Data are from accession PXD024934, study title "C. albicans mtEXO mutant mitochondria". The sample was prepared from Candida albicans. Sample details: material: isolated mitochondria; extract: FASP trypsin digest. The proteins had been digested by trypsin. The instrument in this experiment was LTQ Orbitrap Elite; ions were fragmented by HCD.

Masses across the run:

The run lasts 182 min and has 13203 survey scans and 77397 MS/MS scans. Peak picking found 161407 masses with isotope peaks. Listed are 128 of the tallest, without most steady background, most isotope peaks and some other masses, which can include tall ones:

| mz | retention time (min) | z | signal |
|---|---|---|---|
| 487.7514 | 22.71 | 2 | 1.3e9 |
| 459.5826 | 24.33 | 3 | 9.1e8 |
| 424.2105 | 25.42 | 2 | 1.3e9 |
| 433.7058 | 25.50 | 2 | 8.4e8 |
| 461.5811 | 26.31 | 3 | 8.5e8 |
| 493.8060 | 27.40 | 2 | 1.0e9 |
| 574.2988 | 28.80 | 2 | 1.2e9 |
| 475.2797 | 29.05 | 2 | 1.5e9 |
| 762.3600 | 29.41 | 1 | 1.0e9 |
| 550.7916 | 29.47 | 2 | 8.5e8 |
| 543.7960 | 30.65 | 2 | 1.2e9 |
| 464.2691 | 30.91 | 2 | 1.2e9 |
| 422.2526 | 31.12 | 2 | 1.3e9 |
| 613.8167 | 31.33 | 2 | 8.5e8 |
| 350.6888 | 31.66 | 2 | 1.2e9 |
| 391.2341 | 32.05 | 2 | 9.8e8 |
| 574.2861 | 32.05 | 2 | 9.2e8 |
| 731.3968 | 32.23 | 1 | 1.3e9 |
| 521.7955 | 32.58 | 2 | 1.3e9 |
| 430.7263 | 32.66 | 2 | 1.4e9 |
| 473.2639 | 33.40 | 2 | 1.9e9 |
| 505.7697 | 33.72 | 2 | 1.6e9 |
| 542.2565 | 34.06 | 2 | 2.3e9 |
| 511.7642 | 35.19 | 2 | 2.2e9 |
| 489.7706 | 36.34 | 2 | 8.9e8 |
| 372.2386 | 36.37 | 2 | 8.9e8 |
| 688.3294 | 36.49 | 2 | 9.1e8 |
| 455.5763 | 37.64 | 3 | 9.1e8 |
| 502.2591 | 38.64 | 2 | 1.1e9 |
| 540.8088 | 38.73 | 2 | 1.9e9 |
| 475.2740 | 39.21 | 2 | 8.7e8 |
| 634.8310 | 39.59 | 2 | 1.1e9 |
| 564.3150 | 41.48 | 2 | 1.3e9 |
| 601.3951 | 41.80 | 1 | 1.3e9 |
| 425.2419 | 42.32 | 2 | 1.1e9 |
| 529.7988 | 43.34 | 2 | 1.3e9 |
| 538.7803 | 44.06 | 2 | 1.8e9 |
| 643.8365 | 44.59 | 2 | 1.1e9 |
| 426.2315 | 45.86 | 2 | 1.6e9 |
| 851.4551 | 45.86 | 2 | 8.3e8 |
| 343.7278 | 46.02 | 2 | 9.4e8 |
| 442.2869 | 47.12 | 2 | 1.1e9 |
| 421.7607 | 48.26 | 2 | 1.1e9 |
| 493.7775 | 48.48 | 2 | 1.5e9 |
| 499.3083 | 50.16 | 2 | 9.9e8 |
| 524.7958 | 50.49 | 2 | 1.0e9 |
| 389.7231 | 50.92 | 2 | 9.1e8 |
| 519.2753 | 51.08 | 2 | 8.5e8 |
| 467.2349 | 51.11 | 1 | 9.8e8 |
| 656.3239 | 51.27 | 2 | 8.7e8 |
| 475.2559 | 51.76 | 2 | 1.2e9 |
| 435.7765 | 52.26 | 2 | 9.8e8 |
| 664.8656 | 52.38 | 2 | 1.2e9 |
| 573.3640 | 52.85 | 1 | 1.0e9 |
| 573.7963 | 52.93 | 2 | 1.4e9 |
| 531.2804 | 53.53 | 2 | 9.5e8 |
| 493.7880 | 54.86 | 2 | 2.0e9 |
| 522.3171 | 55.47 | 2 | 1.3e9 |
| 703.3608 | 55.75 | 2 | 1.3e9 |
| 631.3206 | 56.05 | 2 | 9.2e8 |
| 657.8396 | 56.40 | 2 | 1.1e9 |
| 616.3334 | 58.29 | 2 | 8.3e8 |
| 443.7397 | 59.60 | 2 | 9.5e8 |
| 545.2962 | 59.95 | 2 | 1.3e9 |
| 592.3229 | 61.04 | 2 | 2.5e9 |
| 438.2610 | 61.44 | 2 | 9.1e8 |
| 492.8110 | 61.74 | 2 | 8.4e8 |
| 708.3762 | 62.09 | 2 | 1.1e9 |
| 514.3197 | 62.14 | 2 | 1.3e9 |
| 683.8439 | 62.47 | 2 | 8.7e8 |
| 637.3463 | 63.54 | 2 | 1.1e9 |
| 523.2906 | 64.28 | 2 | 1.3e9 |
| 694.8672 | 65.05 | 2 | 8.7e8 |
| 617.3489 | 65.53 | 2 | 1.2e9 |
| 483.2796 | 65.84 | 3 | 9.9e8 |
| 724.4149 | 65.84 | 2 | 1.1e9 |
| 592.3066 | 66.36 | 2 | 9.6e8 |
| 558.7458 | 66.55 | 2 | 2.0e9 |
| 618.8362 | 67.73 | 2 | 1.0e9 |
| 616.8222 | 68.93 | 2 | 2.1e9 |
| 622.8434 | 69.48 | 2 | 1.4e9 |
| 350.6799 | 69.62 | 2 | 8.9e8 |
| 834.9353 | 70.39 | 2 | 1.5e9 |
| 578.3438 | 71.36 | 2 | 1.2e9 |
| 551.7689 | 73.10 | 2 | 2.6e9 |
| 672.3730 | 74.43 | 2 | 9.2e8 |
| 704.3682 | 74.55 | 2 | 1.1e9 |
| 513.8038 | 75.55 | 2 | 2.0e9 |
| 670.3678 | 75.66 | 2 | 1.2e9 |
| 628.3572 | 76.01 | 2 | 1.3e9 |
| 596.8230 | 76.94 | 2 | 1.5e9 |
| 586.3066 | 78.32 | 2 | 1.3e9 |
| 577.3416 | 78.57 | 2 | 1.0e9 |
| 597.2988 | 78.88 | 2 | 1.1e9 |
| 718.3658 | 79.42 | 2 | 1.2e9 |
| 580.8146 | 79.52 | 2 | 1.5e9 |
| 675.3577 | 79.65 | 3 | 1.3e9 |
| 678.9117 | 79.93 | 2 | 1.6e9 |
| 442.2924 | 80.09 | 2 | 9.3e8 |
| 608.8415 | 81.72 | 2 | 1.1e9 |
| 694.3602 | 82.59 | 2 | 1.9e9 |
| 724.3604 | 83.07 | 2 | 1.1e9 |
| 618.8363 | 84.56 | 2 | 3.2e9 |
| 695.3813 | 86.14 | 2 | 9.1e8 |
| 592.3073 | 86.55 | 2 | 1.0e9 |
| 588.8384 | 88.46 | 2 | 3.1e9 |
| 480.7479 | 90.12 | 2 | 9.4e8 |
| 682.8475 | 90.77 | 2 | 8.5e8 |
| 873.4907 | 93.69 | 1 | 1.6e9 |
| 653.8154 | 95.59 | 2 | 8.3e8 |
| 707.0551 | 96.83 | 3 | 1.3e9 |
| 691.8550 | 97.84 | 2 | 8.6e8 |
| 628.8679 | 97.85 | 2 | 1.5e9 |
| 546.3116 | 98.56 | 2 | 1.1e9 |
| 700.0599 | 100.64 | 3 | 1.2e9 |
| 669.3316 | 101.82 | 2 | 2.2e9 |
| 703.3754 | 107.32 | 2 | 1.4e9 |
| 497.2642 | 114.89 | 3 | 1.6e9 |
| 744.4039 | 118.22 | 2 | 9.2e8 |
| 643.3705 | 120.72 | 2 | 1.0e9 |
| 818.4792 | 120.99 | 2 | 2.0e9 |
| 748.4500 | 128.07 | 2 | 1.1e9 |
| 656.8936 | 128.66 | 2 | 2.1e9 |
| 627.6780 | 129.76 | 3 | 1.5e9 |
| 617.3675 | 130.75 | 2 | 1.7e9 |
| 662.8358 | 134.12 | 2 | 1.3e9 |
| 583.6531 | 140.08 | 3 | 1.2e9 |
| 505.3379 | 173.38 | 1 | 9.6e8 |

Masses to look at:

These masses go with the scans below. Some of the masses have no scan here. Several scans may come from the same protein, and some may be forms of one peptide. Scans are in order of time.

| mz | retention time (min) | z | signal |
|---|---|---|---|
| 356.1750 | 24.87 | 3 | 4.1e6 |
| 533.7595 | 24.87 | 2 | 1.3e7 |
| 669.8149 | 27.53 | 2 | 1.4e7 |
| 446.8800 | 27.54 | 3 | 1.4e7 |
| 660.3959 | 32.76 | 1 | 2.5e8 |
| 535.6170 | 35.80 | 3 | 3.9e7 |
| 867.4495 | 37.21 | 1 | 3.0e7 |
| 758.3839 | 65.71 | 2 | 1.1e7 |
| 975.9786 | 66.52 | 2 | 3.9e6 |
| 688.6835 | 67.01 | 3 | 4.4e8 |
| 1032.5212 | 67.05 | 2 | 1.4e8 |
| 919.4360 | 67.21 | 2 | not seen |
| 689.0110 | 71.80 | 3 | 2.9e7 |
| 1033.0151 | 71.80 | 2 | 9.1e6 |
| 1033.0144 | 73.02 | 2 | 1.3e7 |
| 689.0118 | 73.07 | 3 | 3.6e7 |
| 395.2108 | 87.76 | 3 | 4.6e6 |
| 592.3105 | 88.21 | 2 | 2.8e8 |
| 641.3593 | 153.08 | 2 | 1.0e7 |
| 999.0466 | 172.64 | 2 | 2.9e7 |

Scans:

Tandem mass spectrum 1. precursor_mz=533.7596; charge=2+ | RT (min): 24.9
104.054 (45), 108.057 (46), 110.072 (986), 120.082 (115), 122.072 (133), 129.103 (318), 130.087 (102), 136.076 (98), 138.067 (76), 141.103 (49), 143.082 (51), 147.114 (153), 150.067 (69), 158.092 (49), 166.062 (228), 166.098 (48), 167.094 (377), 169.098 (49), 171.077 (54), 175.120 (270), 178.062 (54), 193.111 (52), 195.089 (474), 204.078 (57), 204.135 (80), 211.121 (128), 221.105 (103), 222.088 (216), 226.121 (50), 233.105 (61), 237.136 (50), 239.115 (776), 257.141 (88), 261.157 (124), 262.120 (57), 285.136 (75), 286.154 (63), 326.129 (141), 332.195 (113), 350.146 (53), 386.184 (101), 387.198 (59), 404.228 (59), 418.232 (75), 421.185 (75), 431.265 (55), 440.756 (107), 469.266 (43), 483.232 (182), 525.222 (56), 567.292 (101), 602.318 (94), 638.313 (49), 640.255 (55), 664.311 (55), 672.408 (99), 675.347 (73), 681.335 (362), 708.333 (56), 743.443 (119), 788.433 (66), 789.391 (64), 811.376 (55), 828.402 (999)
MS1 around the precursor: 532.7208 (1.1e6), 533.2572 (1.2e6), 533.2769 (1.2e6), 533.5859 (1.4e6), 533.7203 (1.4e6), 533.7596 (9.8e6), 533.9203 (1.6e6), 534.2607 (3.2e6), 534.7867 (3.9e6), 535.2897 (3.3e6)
Matched peaks: 175.120 -> y(1) | 404.228 -> y(3) | 567.292 -> y(4) | 681.335 -> y(5) | 828.402 -> y(6) | 483.232 -> y(7)²⁺ | 239.115 -> b(2) | 386.184 -> b(3) | 158.092 -> y(1)-NH3 | 286.154 -> y(2)-NH3 | 387.198 -> y(3)-NH3 | 664.311 -> y(5)-NH3 | 811.376 -> y(6)-NH3 | 221.105 -> b(2)-H2O | 211.121 -> a(2) | 257.141 -> HF-CO internal | 262.120 -> FN internal | 285.136 -> HF internal | 110.072 -> immonium H | 120.082 -> immonium F | 136.076 -> immonium Y
Likeliest peptide: THFNYTQR (prob. 0.99)
Source protein: Aldehyde dehydrogenase (NAD(P)(+)) (ALD5, A0A1D8PGT5)

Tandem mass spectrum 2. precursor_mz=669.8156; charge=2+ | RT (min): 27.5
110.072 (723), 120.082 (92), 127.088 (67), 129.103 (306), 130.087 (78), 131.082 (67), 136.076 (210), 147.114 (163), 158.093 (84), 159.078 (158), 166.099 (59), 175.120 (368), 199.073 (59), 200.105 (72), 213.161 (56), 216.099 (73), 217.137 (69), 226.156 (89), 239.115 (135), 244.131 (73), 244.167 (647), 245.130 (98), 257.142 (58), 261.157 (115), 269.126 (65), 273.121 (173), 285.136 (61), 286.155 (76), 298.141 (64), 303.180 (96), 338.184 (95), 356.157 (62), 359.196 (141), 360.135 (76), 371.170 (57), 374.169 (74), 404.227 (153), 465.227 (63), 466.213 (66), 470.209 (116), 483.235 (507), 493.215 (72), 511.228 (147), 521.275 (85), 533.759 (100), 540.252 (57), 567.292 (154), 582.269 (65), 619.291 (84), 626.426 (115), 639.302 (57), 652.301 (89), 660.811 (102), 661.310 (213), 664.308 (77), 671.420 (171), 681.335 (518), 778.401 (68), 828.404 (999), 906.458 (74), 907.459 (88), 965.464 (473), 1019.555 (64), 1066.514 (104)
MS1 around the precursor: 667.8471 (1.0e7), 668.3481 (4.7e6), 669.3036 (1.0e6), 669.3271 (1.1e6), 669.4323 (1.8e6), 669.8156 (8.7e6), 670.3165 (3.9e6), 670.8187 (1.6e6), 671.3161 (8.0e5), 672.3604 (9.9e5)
Against scan 1, the neutral mass is about 272.11 Da heavier. Recurring here: scan 1's y(1), y(3), y(4), y(5), y(6) and y(7)²⁺. Moved by the same mass: scan 1's b(2) to 511.228 (b(5) here).
Matched peaks: 175.120 -> y(1) | 303.180 -> y(2) | 404.227 -> y(3) | 567.292 -> y(4) | 681.335 -> y(5) | 828.404 -> y(6) | 965.464 -> y(7) | 483.235 -> y(7)²⁺ | 1066.514 -> y(8) | 533.759 -> y(8)²⁺ | 619.291 -> y(10)²⁺ | 159.078 -> b(2) | 273.121 -> b(3) | 374.169 -> b(4) | 511.228 -> b(5) | 158.093 -> y(1)-NH3 | 286.155 -> y(2)-NH3 | 664.308 -> y(5)-NH3 | 582.269 -> y(9)-NH3²⁺ | 356.157 -> b(4)-H2O | 493.215 -> b(5)-H2O | 131.082 -> a(2) | 660.811 -> prec-H2O²⁺ | 661.310 -> prec-NH3²⁺ | 216.099 -> NT internal | 239.115 -> TH internal | 257.142 -> HF-CO internal | 285.136 -> HF internal | 110.072 -> immonium H | 120.082 -> immonium F | 136.076 -> immonium Y
Likeliest peptide: TGNTHFNYTQR (prob. 0.99)
Source protein: Aldehyde dehydrogenase (NAD(P)(+)) (ALD5, A0A1D8PGT5)

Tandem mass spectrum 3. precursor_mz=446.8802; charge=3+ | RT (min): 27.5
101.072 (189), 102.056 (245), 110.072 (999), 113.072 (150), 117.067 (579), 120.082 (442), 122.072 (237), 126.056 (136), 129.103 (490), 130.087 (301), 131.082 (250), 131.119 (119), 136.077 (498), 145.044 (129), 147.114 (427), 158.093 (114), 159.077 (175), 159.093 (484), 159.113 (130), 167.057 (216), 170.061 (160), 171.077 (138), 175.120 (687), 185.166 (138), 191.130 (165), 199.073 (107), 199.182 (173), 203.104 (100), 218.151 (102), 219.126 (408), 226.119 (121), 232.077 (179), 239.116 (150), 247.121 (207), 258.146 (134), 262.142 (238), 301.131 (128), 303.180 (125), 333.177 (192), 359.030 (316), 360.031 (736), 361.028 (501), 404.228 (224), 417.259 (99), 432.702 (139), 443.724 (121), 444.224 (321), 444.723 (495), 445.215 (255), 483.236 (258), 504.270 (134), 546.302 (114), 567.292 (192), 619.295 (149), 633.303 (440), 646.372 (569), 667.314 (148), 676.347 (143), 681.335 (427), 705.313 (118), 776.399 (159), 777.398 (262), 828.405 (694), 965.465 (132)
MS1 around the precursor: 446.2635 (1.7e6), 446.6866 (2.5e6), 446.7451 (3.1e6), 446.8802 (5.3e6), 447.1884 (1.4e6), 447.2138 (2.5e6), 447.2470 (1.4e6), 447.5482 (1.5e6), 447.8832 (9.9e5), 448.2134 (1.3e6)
Same neutral mass as scan 2, in a different charge state and at about the same time. Recurring here: scan 2's y(2), y(3), y(4), y(5), y(6), y(7), y(7)²⁺ and y(10)²⁺.
Matched peaks: 175.120 -> y(1) | 303.180 -> y(2) | 404.228 -> y(3) | 567.292 -> y(4) | 681.335 -> y(5) | 828.405 -> y(6) | 965.465 -> y(7) | 483.236 -> y(7)²⁺ | 619.295 -> y(10)²⁺ | 159.077 -> b(2) | 158.093 -> y(1)-NH3 | 131.082 -> a(2) | 101.072 -> immonium Q | 110.072 -> immonium H | 120.082 -> immonium F | 136.077 -> immonium Y
Likeliest peptide: TGNTHFNYTQR (prob. 0.99)
Source protein: Aldehyde dehydrogenase (NAD(P)(+)) (ALD5, A0A1D8PGT5)

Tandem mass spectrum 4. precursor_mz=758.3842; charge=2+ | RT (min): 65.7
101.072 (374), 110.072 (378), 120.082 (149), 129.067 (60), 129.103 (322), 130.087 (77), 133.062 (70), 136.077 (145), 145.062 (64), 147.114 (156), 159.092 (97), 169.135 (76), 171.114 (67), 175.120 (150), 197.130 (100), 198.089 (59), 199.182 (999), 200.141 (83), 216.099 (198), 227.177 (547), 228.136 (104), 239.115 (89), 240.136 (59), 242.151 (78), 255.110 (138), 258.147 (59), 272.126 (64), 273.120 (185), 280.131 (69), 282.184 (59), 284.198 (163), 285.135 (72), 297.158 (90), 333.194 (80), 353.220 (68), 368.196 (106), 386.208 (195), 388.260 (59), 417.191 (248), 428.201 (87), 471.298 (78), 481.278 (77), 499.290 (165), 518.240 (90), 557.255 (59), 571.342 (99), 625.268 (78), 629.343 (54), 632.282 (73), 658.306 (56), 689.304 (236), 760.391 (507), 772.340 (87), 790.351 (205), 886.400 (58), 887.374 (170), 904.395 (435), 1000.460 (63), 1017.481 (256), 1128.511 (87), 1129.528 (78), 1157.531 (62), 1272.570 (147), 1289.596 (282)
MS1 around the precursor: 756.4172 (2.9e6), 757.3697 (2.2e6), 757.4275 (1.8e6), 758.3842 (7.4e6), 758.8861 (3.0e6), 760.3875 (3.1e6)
Matched peaks: 133.062 -> y(1) | 280.131 -> y(2) | 417.191 -> y(3) | 518.240 -> y(4) | 632.282 -> y(5) | 689.304 -> y(6) | 790.351 -> y(7) | 904.395 -> y(8) | 1017.481 -> y(9) | 1289.596 -> y(12) | 227.177 -> b(2) | 284.198 -> b(3) | 499.290 -> b(5) | 772.340 -> y(7)-H2O | 887.374 -> y(8)-NH3 | 1000.460 -> y(9)-NH3 | 1128.511 -> y(10)-NH3 | 1272.570 -> y(12)-NH3 | 353.220 -> b(4)-H2O | 481.278 -> b(5)-H2O | 199.182 -> a(2) | 471.298 -> a(5) | 145.062 -> GS internal | 171.114 -> LG internal | 198.089 -> SQ-H2O internal | 200.141 -> IN-CO internal | 216.099 -> SQ internal | 228.136 -> IN internal | 239.115 -> TH internal | 240.136 -> LGS-H2O internal | 242.151 -> QI internal | 255.110 -> GSQ-H2O internal | 258.147 -> LGS internal | 273.120 -> GSQ internal | 285.135 -> HF internal | 386.208 -> LGSQ internal | 101.072 -> immonium Q | 110.072 -> immonium H | 120.082 -> immonium F
Likeliest peptide: ILGSQINTGNTHFN (prob. 0.99)
Source protein: Aldehyde dehydrogenase (NAD(P)(+)) (ALD5, A0A1D8PGT5)

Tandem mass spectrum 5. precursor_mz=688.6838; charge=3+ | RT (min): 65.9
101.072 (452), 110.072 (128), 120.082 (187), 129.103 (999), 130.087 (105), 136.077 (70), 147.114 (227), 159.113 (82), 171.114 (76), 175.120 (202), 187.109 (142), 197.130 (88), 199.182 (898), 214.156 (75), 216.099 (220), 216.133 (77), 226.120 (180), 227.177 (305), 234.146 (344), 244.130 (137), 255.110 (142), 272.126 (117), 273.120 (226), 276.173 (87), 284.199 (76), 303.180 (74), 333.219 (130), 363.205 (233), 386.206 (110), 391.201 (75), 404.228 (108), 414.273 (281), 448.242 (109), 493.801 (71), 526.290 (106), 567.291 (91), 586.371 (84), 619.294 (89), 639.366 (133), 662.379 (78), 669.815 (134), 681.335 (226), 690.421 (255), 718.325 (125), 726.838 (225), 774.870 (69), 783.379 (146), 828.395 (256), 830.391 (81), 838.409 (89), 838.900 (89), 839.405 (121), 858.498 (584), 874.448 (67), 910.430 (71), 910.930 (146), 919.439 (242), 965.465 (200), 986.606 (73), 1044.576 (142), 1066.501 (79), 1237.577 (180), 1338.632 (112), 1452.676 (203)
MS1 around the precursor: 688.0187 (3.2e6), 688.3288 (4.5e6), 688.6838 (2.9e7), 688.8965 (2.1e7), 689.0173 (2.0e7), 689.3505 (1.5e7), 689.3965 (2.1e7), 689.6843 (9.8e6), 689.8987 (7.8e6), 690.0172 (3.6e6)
Against scan 4, this peptide measures about 548.28 Da heavier. Shared peaks include scan 4's b(2) and b(3). Moved by the same mass: that scan's y(1) to 681.335 (y(5) here), y(3) to 965.465 (y(7) here), y(6) to 1237.577 (y(10) here), y(7) to 1338.632 (y(11) here), y(8) to 1452.676 (y(12) here).
Matched peaks: 175.120 -> y(1) | 303.180 -> y(2) | 404.228 -> y(3) | 567.291 -> y(4) | 681.335 -> y(5) | 965.465 -> y(7) | 1237.577 -> y(10) | 619.294 -> y(10)²⁺ | 1338.632 -> y(11) | 669.815 -> y(11)²⁺ | 1452.676 -> y(12) | 726.838 -> y(12)²⁺ | 783.379 -> y(13)²⁺ | 919.439 -> y(16)²⁺ | 227.177 -> b(2) | 284.199 -> b(3) | 718.325 -> y(12)-NH3²⁺ | 774.870 -> y(13)-NH3²⁺ | 838.409 -> y(14)-H2O²⁺ | 838.900 -> y(14)-NH3²⁺ | 910.430 -> y(16)-H2O²⁺ | 910.930 -> y(16)-NH3²⁺ | 199.182 -> a(2) | 171.114 -> LG internal | 216.099 -> SQ internal | 255.110 -> GSQ-H2O internal | 273.120 -> GSQ internal | 386.206 -> LGSQ internal | 101.072 -> immonium Q | 110.072 -> immonium H | 120.082 -> immonium F | 136.077 -> immonium Y | 839.405 -> y(14)-NH3²⁺ isotope
Likeliest peptide: ILGSQINTGNTHFNYTQR (prob. 0.99)
Source protein: Aldehyde dehydrogenase (NAD(P)(+)) (ALD5, A0A1D8PGT5)

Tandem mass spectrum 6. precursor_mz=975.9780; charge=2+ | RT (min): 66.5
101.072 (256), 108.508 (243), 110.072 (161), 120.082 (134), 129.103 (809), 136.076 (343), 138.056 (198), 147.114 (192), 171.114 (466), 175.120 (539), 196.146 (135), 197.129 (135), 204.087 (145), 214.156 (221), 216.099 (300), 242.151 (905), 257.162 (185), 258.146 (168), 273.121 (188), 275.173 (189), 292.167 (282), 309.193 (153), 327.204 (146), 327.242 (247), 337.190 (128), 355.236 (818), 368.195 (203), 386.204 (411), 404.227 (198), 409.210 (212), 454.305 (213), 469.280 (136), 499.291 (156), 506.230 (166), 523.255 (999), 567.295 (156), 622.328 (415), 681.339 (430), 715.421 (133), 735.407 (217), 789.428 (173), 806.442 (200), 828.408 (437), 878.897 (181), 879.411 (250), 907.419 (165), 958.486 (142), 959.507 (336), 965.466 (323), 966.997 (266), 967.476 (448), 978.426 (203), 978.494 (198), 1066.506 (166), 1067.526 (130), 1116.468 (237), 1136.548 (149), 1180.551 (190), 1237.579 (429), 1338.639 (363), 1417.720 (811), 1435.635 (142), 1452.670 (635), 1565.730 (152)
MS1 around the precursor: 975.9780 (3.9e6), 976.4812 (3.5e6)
Against scan 5, the neutral mass is about 113.09 Da lighter. Shared peaks include that scan's y(1), y(3), y(4), y(5), y(7), y(10), y(11) and y(12). Moved by the same mass: that scan's b(3) to 171.114 (b(2) here).
Matched peaks: 175.120 -> y(1) | 404.227 -> y(3) | 567.295 -> y(4) | 681.339 -> y(5) | 828.408 -> y(6) | 965.466 -> y(7) | 1066.506 -> y(8) | 1180.551 -> y(9) | 1237.579 -> y(10) | 1338.639 -> y(11) | 1452.670 -> y(12) | 1565.730 -> y(13) | 171.114 -> b(2) | 258.146 -> b(3) | 386.204 -> b(4) | 499.291 -> b(5) | 1435.635 -> y(12)-NH3 | 368.195 -> b(4)-H2O | 967.476 -> prec-NH3²⁺ | 273.121 -> GSQ internal | 101.072 -> immonium Q | 110.072 -> immonium H | 120.082 -> immonium F | 136.076 -> immonium Y
Likeliest peptide: LGSQINTGNTHFNYTQR (prob. 0.99)
Source protein: Aldehyde dehydrogenase (NAD(P)(+)) (ALD5, A0A1D8PGT5)

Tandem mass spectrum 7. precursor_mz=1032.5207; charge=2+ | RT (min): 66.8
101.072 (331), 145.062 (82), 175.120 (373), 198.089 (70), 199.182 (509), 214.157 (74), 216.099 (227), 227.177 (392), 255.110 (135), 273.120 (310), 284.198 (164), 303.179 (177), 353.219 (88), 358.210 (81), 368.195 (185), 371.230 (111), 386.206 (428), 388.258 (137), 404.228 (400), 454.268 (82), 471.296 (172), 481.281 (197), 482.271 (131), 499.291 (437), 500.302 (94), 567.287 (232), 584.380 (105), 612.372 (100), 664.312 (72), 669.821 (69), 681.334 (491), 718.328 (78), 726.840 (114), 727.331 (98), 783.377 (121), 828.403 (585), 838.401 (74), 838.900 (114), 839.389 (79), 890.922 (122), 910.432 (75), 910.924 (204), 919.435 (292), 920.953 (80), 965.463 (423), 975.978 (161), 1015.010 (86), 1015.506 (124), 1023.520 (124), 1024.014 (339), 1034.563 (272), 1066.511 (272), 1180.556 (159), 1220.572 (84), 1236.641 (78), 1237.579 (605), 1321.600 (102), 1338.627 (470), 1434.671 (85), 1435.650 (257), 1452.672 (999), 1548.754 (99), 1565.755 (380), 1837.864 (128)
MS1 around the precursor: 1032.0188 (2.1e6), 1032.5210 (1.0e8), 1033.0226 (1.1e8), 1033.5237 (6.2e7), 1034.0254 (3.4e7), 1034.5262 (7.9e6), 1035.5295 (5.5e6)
The same neutral mass as scan 5, in a different charge state. The peaks in common include that scan's y(7), y(10), y(11), y(11)²⁺, y(12), y(12)²⁺, y(13)²⁺ and y(16)²⁺.
Matched peaks: 175.120 -> y(1) | 303.179 -> y(2) | 404.228 -> y(3) | 567.287 -> y(4) | 681.334 -> y(5) | 828.403 -> y(6) | 965.463 -> y(7) | 1066.511 -> y(8) | 1180.556 -> y(9) | 1237.579 -> y(10) | 1338.627 -> y(11) | 669.821 -> y(11)²⁺ | 1452.672 -> y(12) | 726.840 -> y(12)²⁺ | 1565.755 -> y(13) | 783.377 -> y(13)²⁺ | 890.922 -> y(15)²⁺ | 1837.864 -> y(16) | 919.435 -> y(16)²⁺ | 975.978 -> y(17)²⁺ | 227.177 -> b(2) | 284.198 -> b(3) | 371.230 -> b(4) | 499.291 -> b(5) | 612.372 -> b(6) | 1236.641 -> b(12) | 664.312 -> y(5)-NH3 | 1321.600 -> y(11)-NH3 | 1434.671 -> y(12)-H2O | 1435.650 -> y(12)-NH3 | 718.328 -> y(12)-NH3²⁺ | 838.401 -> y(14)-H2O²⁺ | 838.900 -> y(14)-NH3²⁺ | 910.432 -> y(16)-H2O²⁺ | 910.924 -> y(16)-NH3²⁺ | 353.219 -> b(4)-H2O | 481.281 -> b(5)-H2O | 199.182 -> a(2) | 471.296 -> a(5) | 584.380 -> a(6) | 1023.520 -> prec-H2O²⁺ | 1024.014 -> prec-NH3²⁺ | 145.062 -> GS internal | 198.089 -> SQ-H2O internal | 216.099 -> SQ internal | 255.110 -> GSQ-H2O internal | 273.120 -> GSQ internal | 386.206 -> LGSQ internal | 101.072 -> immonium Q
Likeliest peptide: ILGSQINTGNTHFNYTQR (prob. 0.99)
Source protein: Aldehyde dehydrogenase (NAD(P)(+)) (ALD5, A0A1D8PGT5)

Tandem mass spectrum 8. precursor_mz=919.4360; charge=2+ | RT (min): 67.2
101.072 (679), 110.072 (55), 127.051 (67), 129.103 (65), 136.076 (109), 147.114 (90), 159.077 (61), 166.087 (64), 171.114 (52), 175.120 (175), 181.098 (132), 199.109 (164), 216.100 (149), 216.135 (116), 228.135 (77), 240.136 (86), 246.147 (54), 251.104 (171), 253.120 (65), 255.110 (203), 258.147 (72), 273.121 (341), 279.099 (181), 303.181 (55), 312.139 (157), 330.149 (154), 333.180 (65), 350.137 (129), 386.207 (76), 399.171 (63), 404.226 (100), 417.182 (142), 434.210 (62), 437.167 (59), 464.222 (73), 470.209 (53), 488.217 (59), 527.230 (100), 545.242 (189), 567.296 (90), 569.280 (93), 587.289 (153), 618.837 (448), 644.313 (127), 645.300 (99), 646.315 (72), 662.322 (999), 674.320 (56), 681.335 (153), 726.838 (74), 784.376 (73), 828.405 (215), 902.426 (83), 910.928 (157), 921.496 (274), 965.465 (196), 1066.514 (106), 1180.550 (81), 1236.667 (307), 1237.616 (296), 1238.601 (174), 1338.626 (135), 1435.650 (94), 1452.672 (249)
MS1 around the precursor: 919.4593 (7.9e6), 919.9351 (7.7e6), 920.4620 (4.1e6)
Relative to scan 6, this peptide measures about 113.08 Da lighter. The peaks in common include scan 6's y(4), y(5), y(6), y(7), y(8), y(9), y(11) and y(12). Shifted by that mass: that scan's b(4) to 273.121 (b(3) here), b(5) to 386.207 (b(4) here).
Matched peaks: 175.120 -> y(1) | 303.181 -> y(2) | 404.226 -> y(3) | 567.296 -> y(4) | 681.335 -> y(5) | 828.405 -> y(6) | 965.465 -> y(7) | 1066.514 -> y(8) | 1180.550 -> y(9) | 1338.626 -> y(11) | 1452.672 -> y(12) | 726.838 -> y(12)²⁺ | 273.121 -> b(3) | 386.207 -> b(4) | 1435.650 -> y(12)-NH3 | 127.051 -> b(2)-H2O | 255.110 -> b(3)-H2O | 910.928 -> prec-NH3²⁺ | 101.072 -> immonium Q | 110.072 -> immonium H | 136.076 -> immonium Y
Likeliest peptide: GSQINTGNTHFNYTQR (prob. 0.99)
Source protein: Aldehyde dehydrogenase (NAD(P)(+)) (ALD5, A0A1D8PGT5)

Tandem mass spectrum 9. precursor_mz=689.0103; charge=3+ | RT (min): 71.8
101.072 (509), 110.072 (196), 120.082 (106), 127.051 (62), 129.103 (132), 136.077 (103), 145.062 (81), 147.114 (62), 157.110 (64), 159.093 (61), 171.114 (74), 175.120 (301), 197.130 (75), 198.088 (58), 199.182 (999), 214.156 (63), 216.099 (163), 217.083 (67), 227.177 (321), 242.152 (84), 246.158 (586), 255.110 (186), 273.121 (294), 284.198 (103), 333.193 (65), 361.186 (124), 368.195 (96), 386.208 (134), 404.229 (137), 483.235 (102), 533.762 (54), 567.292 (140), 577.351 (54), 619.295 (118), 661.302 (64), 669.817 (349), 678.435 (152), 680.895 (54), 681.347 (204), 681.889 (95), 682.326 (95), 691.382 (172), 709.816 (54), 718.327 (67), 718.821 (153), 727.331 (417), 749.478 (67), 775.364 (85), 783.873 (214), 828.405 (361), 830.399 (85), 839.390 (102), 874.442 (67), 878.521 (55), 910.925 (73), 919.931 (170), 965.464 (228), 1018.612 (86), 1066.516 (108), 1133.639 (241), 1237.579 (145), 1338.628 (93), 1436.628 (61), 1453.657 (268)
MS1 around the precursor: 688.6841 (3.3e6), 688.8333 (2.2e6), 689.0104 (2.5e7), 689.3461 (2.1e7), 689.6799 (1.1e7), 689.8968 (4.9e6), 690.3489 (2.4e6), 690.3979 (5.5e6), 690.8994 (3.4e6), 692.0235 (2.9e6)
Against scan 5, the neutral mass is about 0.98 Da heavier. The peaks in common include scan 5's y(1), y(3), y(4), y(7), y(10), y(10)²⁺, y(11) and y(11)²⁺. Moved by the same mass, divided by the ion's charge: scan 5's y(12) to 1453.657, y(12)²⁺ to 727.331, y(13)²⁺ to 783.873, y(16)²⁺ to 919.931.
Matched peaks: 175.120 -> y(1) | 404.229 -> y(3) | 567.292 -> y(4) | 828.405 -> y(6) | 965.464 -> y(7) | 483.235 -> y(7)²⁺ | 1066.516 -> y(8) | 533.762 -> y(8)²⁺ | 1237.579 -> y(10) | 619.295 -> y(10)²⁺ | 1338.628 -> y(11) | 669.817 -> y(11)²⁺ | 1453.657 -> y(12) | 727.331 -> y(12)²⁺ | 783.873 -> y(13)²⁺ | 919.931 -> y(16)²⁺ | 227.177 -> b(2) | 284.198 -> b(3) | 157.110 -> y(1)-H2O | 661.302 -> y(11)-NH3²⁺ | 1436.628 -> y(12)-NH3 | 718.327 -> y(12)-H2O²⁺ | 718.821 -> y(12)-NH3²⁺ | 775.364 -> y(13)-NH3²⁺ | 839.390 -> y(14)-NH3²⁺ | 910.925 -> y(16)-H2O²⁺ | 199.182 -> a(2) | 127.051 -> GS-H2O internal | 145.062 -> GS internal | 171.114 -> LG internal | 198.088 -> SQ-H2O internal | 214.156 -> QI-CO internal | 216.099 -> SQ internal | 217.083 -> N[Deamidated]T internal | 242.152 -> QI internal | 255.110 -> GSQ-H2O internal | 273.121 -> GSQ internal | 386.208 -> LGSQ internal | 101.072 -> immonium Q | 110.072 -> immonium H | 120.082 -> immonium F | 136.077 -> immonium Y
Likeliest peptide: ILGSQIN[Deamidated]TGNTHFNYTQR (prob. 0.99)
Source protein: Aldehyde dehydrogenase (NAD(P)(+)) (ALD5, A0A1D8PGT5)

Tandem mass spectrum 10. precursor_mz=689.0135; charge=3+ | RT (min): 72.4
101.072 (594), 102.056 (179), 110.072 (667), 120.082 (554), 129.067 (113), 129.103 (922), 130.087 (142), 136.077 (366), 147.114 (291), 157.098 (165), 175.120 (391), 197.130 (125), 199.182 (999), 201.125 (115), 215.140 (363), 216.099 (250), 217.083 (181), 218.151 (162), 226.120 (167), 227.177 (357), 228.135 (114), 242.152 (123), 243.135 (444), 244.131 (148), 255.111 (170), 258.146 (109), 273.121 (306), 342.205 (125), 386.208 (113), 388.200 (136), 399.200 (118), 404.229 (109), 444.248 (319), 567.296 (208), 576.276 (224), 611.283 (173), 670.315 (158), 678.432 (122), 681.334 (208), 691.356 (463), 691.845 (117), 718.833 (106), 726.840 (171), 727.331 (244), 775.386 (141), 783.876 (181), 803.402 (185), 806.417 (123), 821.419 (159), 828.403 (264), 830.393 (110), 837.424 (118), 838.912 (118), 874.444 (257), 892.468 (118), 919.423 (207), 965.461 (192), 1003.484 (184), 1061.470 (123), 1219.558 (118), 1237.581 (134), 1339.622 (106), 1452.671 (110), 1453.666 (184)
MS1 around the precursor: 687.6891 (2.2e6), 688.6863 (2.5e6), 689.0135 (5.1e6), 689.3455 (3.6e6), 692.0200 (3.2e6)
Matched peaks: 175.120 -> y(1) | 404.229 -> y(3) | 567.296 -> y(4) | 681.334 -> y(5) | 828.403 -> y(6) | 965.461 -> y(7) | 1339.622 -> y(11) | 670.315 -> y(11)²⁺ | 1453.666 -> y(12) | 727.331 -> y(12)²⁺ | 783.876 -> y(13)²⁺ | 227.177 -> b(2) | 386.208 -> y(3)-H2O | 611.283 -> y(10)-NH3²⁺ | 718.833 -> y(12)-NH3²⁺ | 838.912 -> y(14)-H2O²⁺ | 199.182 -> a(2) | 255.111 -> GSQ-H2O internal | 258.146 -> LGS internal | 273.121 -> GSQ internal | 101.072 -> immonium Q | 110.072 -> immonium H | 120.082 -> immonium F | 136.077 -> immonium Y
Likeliest peptide: ILGSQINTGN[Deamidated]THFNYTQR (prob. 0.35) or ILGSQIN[Deamidated]TGNTHFNYTQR (prob. 0.25)
The site of the modification is ambiguous.
Source protein: Aldehyde dehydrogenase (NAD(P)(+)) (ALD5, A0A1D8PGT5), if the peptide is right

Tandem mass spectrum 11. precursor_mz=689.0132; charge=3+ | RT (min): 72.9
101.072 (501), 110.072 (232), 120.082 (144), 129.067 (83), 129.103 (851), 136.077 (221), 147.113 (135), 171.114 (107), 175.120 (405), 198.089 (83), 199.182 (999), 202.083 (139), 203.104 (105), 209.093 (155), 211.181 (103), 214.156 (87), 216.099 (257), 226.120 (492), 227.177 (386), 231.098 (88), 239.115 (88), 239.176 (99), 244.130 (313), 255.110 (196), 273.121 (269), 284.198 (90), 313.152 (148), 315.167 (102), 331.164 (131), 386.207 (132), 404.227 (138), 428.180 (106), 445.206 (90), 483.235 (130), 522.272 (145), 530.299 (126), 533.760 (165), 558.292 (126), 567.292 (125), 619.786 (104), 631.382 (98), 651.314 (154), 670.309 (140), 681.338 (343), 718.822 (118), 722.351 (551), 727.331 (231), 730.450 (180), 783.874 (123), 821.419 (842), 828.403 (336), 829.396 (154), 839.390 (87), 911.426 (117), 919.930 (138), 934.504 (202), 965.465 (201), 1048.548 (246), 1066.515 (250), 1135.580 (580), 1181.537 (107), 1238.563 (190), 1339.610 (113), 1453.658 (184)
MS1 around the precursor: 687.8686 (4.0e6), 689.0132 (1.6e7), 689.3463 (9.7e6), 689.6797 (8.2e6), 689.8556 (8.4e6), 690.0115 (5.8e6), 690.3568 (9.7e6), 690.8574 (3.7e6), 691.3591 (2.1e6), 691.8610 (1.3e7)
The same precursor as scan 9. A modification may sit on another residue here, which would move the fragments between the two sites. The peaks in common include scan 9's y(7), y(7)²⁺, y(8), y(8)²⁺, y(12), y(12)²⁺, y(13)²⁺ and y(16)²⁺.
Matched peaks: 175.120 -> y(1) | 404.227 -> y(3) | 567.292 -> y(4) | 681.338 -> y(5) | 828.403 -> y(6) | 965.465 -> y(7) | 483.235 -> y(7)²⁺ | 1066.515 -> y(8) | 533.760 -> y(8)²⁺ | 1181.537 -> y(9) | 1238.563 -> y(10) | 619.786 -> y(10)²⁺ | 1339.610 -> y(11) | 670.309 -> y(11)²⁺ | 1453.658 -> y(12) | 727.331 -> y(12)²⁺ | 783.874 -> y(13)²⁺ | 919.930 -> y(16)²⁺ | 651.314 -> y(17)³⁺ | 227.177 -> b(2) | 284.198 -> b(3) | 718.822 -> y(12)-NH3²⁺ | 839.390 -> y(14)-NH3²⁺ | 199.182 -> a(2) | 171.114 -> LG internal | 198.089 -> SQ-H2O internal | 216.099 -> SQ internal | 239.115 -> TH internal | 255.110 -> GSQ-H2O internal | 273.121 -> GSQ internal | 386.207 -> LGSQ internal | 101.072 -> immonium Q | 110.072 -> immonium H | 120.082 -> immonium F | 136.077 -> immonium Y
Likeliest peptide: ILGSQINTGN[Deamidated]THFNYTQR (prob. 0.99)
Source protein: Aldehyde dehydrogenase (NAD(P)(+)) (ALD5, A0A1D8PGT5)

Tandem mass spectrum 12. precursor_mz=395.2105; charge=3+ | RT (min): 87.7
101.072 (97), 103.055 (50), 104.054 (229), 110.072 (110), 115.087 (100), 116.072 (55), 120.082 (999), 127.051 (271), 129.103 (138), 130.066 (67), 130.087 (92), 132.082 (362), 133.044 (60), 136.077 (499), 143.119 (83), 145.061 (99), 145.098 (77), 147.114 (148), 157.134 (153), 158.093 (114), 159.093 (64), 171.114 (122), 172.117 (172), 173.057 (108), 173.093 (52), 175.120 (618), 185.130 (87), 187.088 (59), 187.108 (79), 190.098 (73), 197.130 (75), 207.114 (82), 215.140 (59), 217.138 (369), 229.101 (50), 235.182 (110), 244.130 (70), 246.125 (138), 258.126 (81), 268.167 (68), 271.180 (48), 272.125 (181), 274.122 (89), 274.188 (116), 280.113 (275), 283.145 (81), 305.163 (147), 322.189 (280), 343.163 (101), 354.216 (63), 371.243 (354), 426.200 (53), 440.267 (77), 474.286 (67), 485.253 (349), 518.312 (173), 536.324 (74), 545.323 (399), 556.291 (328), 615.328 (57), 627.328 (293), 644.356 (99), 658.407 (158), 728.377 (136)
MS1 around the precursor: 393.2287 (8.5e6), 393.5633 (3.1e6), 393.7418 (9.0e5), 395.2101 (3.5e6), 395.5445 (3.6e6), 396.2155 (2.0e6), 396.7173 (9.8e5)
Matched peaks: 175.120 -> y(1) | 322.189 -> y(2) | 485.253 -> y(3) | 556.291 -> y(4) | 627.328 -> y(5) | 728.377 -> y(6) | 173.057 -> b(2) | 272.125 -> b(3) | 343.163 -> b(4) | 158.093 -> y(1)-NH3 | 305.163 -> y(2)-NH3 | 145.061 -> a(2) | 244.130 -> a(3) | 143.119 -> VA-CO internal | 145.098 -> TA-CO internal | 157.134 -> AL-CO internal | 171.114 -> VA internal | 173.093 -> TA internal | 185.130 -> AL internal | 197.130 -> LT-H2O internal | 215.140 -> LT internal | 120.082 -> immonium F | 136.077 -> immonium Y
Likeliest peptide: GDVALTAAYFR (prob. 0.99)
Source protein: Aldehyde dehydrogenase (NAD(P)(+)) (ALD5, A0A1D8PGT5)

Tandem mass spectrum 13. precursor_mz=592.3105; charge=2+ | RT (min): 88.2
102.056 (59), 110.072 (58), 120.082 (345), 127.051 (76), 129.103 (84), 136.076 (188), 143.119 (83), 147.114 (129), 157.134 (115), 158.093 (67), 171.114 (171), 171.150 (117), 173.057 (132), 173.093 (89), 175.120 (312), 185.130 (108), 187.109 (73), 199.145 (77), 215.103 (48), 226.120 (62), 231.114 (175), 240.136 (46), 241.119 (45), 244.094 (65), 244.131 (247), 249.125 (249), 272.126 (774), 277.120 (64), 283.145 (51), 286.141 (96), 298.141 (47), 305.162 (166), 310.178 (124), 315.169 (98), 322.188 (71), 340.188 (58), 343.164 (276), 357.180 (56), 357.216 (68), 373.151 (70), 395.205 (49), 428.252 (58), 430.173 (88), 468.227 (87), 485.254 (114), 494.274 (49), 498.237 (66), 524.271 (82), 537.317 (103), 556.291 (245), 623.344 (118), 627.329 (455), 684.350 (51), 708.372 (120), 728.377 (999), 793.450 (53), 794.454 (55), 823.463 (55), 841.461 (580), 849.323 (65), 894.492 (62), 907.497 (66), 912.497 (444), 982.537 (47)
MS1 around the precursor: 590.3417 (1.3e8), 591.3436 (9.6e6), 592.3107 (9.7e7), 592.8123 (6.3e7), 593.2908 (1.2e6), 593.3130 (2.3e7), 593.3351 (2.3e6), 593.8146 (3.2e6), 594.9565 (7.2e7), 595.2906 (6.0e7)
Same neutral mass as scan 12, at another charge and at about the same time. Shared peaks include scan 12's b(3), b(4), y(1), y(2), y(3), y(4), y(5) and y(6).
Matched peaks: 175.120 -> y(1) | 322.188 -> y(2) | 485.254 -> y(3) | 556.291 -> y(4) | 627.329 -> y(5) | 728.377 -> y(6) | 841.461 -> y(7) | 912.497 -> y(8) | 173.057 -> b(2) | 272.126 -> b(3) | 343.164 -> b(4) | 158.093 -> y(1)-NH3 | 305.162 -> y(2)-NH3 | 468.227 -> y(3)-NH3 | 894.492 -> y(8)-H2O | 244.131 -> a(3) | 315.169 -> a(4) | 143.119 -> VA-CO internal | 157.134 -> AL-CO internal | 171.114 -> VA internal | 173.093 -> TA internal | 185.130 -> AL internal | 187.109 -> DV-CO internal | 215.103 -> DV internal | 286.141 -> DVA internal | 357.216 -> ALTA internal | 120.082 -> immonium F | 136.076 -> immonium Y
Likeliest peptide: GDVALTAAYFR (prob. 0.99)
Source protein: Aldehyde dehydrogenase (NAD(P)(+)) (ALD5, A0A1D8PGT5)

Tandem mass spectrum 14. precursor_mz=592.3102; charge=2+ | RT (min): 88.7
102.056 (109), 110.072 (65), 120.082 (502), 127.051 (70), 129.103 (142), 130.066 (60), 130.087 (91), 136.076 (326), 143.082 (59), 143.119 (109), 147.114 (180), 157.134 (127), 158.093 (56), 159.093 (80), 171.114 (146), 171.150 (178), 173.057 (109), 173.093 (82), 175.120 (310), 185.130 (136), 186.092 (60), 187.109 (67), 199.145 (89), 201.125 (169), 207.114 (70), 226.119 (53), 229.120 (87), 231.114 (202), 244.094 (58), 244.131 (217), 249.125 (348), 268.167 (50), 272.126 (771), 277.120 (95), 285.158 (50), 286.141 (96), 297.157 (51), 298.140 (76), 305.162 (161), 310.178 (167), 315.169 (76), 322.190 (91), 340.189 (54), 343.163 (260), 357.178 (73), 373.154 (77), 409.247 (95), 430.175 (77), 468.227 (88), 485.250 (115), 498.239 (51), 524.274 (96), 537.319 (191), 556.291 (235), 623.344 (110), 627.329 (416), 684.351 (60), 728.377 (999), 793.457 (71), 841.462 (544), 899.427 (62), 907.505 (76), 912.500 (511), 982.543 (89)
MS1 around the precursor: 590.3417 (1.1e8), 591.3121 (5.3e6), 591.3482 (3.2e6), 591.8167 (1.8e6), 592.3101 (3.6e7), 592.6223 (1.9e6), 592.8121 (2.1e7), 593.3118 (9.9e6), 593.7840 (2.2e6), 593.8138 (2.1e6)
The same precursor as scan 13. The peaks in common include that scan's y(1), y(2), y(3), y(4), y(5), y(6), y(7) and y(8).
Matched peaks: 175.120 -> y(1) | 322.190 -> y(2) | 485.250 -> y(3) | 556.291 -> y(4) | 627.329 -> y(5) | 728.377 -> y(6) | 841.462 -> y(7) | 912.500 -> y(8) | 173.057 -> b(2) | 272.126 -> b(3) | 343.163 -> b(4) | 158.093 -> y(1)-NH3 | 305.162 -> y(2)-NH3 | 468.227 -> y(3)-NH3 | 244.131 -> a(3) | 315.169 -> a(4) | 143.082 -> AA internal | 143.119 -> VA-CO internal | 157.134 -> AL-CO internal | 171.114 -> VA internal | 173.093 -> TA internal | 185.130 -> AL internal | 286.141 -> DVA internal | 120.082 -> immonium F | 136.076 -> immonium Y
Likeliest peptide: GDVALTAAYFR (prob. 0.99)
Source protein: Aldehyde dehydrogenase (NAD(P)(+)) (ALD5, A0A1D8PGT5)

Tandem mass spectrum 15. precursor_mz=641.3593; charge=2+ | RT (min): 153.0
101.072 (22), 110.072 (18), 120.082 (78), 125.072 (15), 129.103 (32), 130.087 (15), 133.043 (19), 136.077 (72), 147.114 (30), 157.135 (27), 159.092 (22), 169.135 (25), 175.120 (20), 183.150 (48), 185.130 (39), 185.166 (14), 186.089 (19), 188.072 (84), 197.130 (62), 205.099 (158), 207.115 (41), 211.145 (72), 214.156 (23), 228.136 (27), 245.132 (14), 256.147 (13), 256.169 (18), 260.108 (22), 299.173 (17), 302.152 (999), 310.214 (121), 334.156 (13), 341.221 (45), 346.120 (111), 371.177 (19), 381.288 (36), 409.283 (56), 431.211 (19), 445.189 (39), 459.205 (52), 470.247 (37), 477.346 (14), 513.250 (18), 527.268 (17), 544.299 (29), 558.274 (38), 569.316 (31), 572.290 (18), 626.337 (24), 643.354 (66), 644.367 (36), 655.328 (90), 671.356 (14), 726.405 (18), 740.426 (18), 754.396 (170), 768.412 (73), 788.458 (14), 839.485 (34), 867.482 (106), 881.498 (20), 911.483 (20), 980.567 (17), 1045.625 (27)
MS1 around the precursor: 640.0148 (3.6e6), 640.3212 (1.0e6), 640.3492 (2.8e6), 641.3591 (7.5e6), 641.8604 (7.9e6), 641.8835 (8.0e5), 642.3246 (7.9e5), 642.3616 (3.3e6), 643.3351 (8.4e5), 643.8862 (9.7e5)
Matched peaks: 205.099 -> y(1) | 302.152 -> y(2) | 197.130 -> b(2) | 310.214 -> b(3) | 409.283 -> b(4) | 569.316 -> b(5) | 626.337 -> b(6) | 754.396 -> b(7) | 867.482 -> b(8) | 980.567 -> b(9) | 169.135 -> a(2) | 381.288 -> a(4) | 726.405 -> a(7) | 839.485 -> a(8) | 183.150 -> PL-CO internal | 186.089 -> GQ internal | 211.145 -> PL internal | 260.108 -> VC[Carbamidomethyl] internal | 299.173 -> GQI internal | 346.120 -> C[Carbamidomethyl]GQ internal | 445.189 -> VC[Carbamidomethyl]GQ internal | 459.205 -> C[Carbamidomethyl]GQI internal | 470.247 -> PLVC[Carbamidomethyl] internal | 527.268 -> PLVC[Carbamidomethyl]G internal | 655.328 -> PLVC[Carbamidomethyl]GQ internal | 101.072 -> immonium Q | 133.043 -> immonium C(cam) | 159.092 -> immonium W
Likeliest peptide: VPLVC[Carbamidomethyl]GQIIPW (prob. 0.99)
Source protein: Aldehyde dehydrogenase (NAD(P)(+)) (ALD5, A0A1D8PGT5)

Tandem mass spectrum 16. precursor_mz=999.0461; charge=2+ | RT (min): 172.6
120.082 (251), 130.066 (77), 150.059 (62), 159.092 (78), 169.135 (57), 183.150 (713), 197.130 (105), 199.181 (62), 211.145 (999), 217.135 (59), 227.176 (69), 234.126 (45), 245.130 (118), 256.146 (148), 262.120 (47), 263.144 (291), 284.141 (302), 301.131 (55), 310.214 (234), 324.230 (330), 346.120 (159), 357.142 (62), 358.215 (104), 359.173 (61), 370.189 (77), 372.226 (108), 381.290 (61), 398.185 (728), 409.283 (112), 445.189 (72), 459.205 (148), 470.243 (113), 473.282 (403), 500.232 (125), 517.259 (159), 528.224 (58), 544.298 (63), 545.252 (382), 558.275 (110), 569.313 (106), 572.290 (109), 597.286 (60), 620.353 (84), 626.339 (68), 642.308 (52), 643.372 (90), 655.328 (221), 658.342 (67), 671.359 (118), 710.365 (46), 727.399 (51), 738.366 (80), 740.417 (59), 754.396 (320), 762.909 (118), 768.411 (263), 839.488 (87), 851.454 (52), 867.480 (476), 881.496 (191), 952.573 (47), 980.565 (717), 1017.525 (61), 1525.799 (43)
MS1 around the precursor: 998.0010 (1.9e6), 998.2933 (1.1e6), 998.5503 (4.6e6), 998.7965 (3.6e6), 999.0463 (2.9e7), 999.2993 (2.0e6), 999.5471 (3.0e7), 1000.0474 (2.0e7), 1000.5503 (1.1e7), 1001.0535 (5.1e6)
Compared with scan 15, the neutral mass is about 715.37 Da heavier. Recurring here: scan 15's b(2), b(3), b(4), b(5), b(6), b(7), b(8) and b(9). Moved by the same mass: scan 15's y(2) to 1017.525 (y(8) here).
Matched peaks: 150.059 -> y(1) | 263.144 -> y(2) | 473.282 -> y(4) | 620.353 -> y(5) | 1017.525 -> y(8) | 197.130 -> b(2) | 310.214 -> b(3) | 409.283 -> b(4) | 569.313 -> b(5) | 626.339 -> b(6) | 754.396 -> b(7) | 867.480 -> b(8) | 980.565 -> b(9) | 169.135 -> a(2) | 381.290 -> a(4) | 839.488 -> a(8) | 952.573 -> a(9) | 324.230 -> IIP internal | 346.120 -> C[Carbamidomethyl]GQ internal | 358.215 -> FPL internal | 359.173 -> NFP internal | 398.185 -> PWN internal | 445.189 -> VC[Carbamidomethyl]GQ internal | 459.205 -> C[Carbamidomethyl]GQI internal | 470.243 -> PLVC[Carbamidomethyl] internal | 545.252 -> PWNF internal | 642.308 -> PWNFP internal | 655.328 -> PLVC[Carbamidomethyl]GQ internal | 120.082 -> immonium F | 159.092 -> immonium W
Likeliest peptide: VPLVC[Carbamidomethyl]GQIIPWNFPLLM (prob. 0.99)
Source protein: Aldehyde dehydrogenase (NAD(P)(+)) (ALD5, A0A1D8PGT5)

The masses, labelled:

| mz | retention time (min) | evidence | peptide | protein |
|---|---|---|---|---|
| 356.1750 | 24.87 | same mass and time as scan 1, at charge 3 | THFNYTQR | ALD5 |
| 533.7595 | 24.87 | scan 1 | THFNYTQR | ALD5 |
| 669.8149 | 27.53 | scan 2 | TGNTHFNYTQR | ALD5 |
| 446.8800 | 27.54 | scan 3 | TGNTHFNYTQR | ALD5 |
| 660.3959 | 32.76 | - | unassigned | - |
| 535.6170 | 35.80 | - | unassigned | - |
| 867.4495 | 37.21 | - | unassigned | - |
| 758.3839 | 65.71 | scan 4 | ILGSQINTGNTHFN | ALD5 |
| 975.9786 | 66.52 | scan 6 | LGSQINTGNTHFNYTQR | ALD5 |
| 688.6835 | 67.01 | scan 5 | ILGSQINTGNTHFNYTQR | ALD5 |
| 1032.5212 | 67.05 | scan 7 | ILGSQINTGNTHFNYTQR | ALD5 |
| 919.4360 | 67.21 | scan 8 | GSQINTGNTHFNYTQR | ALD5 |
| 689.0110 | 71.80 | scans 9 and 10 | ILGSQIN[Deamidated]TGNTHFNYTQR | ALD5 |
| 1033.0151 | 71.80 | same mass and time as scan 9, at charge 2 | ILGSQIN[Deamidated]TGNTHFNYTQR | ALD5 |
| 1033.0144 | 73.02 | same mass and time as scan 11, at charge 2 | ILGSQINTGN[Deamidated]THFNYTQR | ALD5 |
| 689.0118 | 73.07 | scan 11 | ILGSQINTGN[Deamidated]THFNYTQR | ALD5 |
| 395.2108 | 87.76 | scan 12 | GDVALTAAYFR | ALD5 |
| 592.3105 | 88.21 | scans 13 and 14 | GDVALTAAYFR | ALD5 |
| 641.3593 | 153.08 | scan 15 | VPLVC[Carbamidomethyl]GQIIPW | ALD5 |
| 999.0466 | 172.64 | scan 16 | VPLVC[Carbamidomethyl]GQIIPWNFPLLM | ALD5 |

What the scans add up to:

- Scans 1, 2, 3, 4, 5, 6, 7, 8, 9, 11, 12, 13, 14, 15 and 16: 9 peptides of Aldehyde dehydrogenase (NAD(P)(+)) (ALD5, A0A1D8PGT5). These scans cover residues 121-131 and 140-174 of its 499 residues. Scan 10 may belong here too.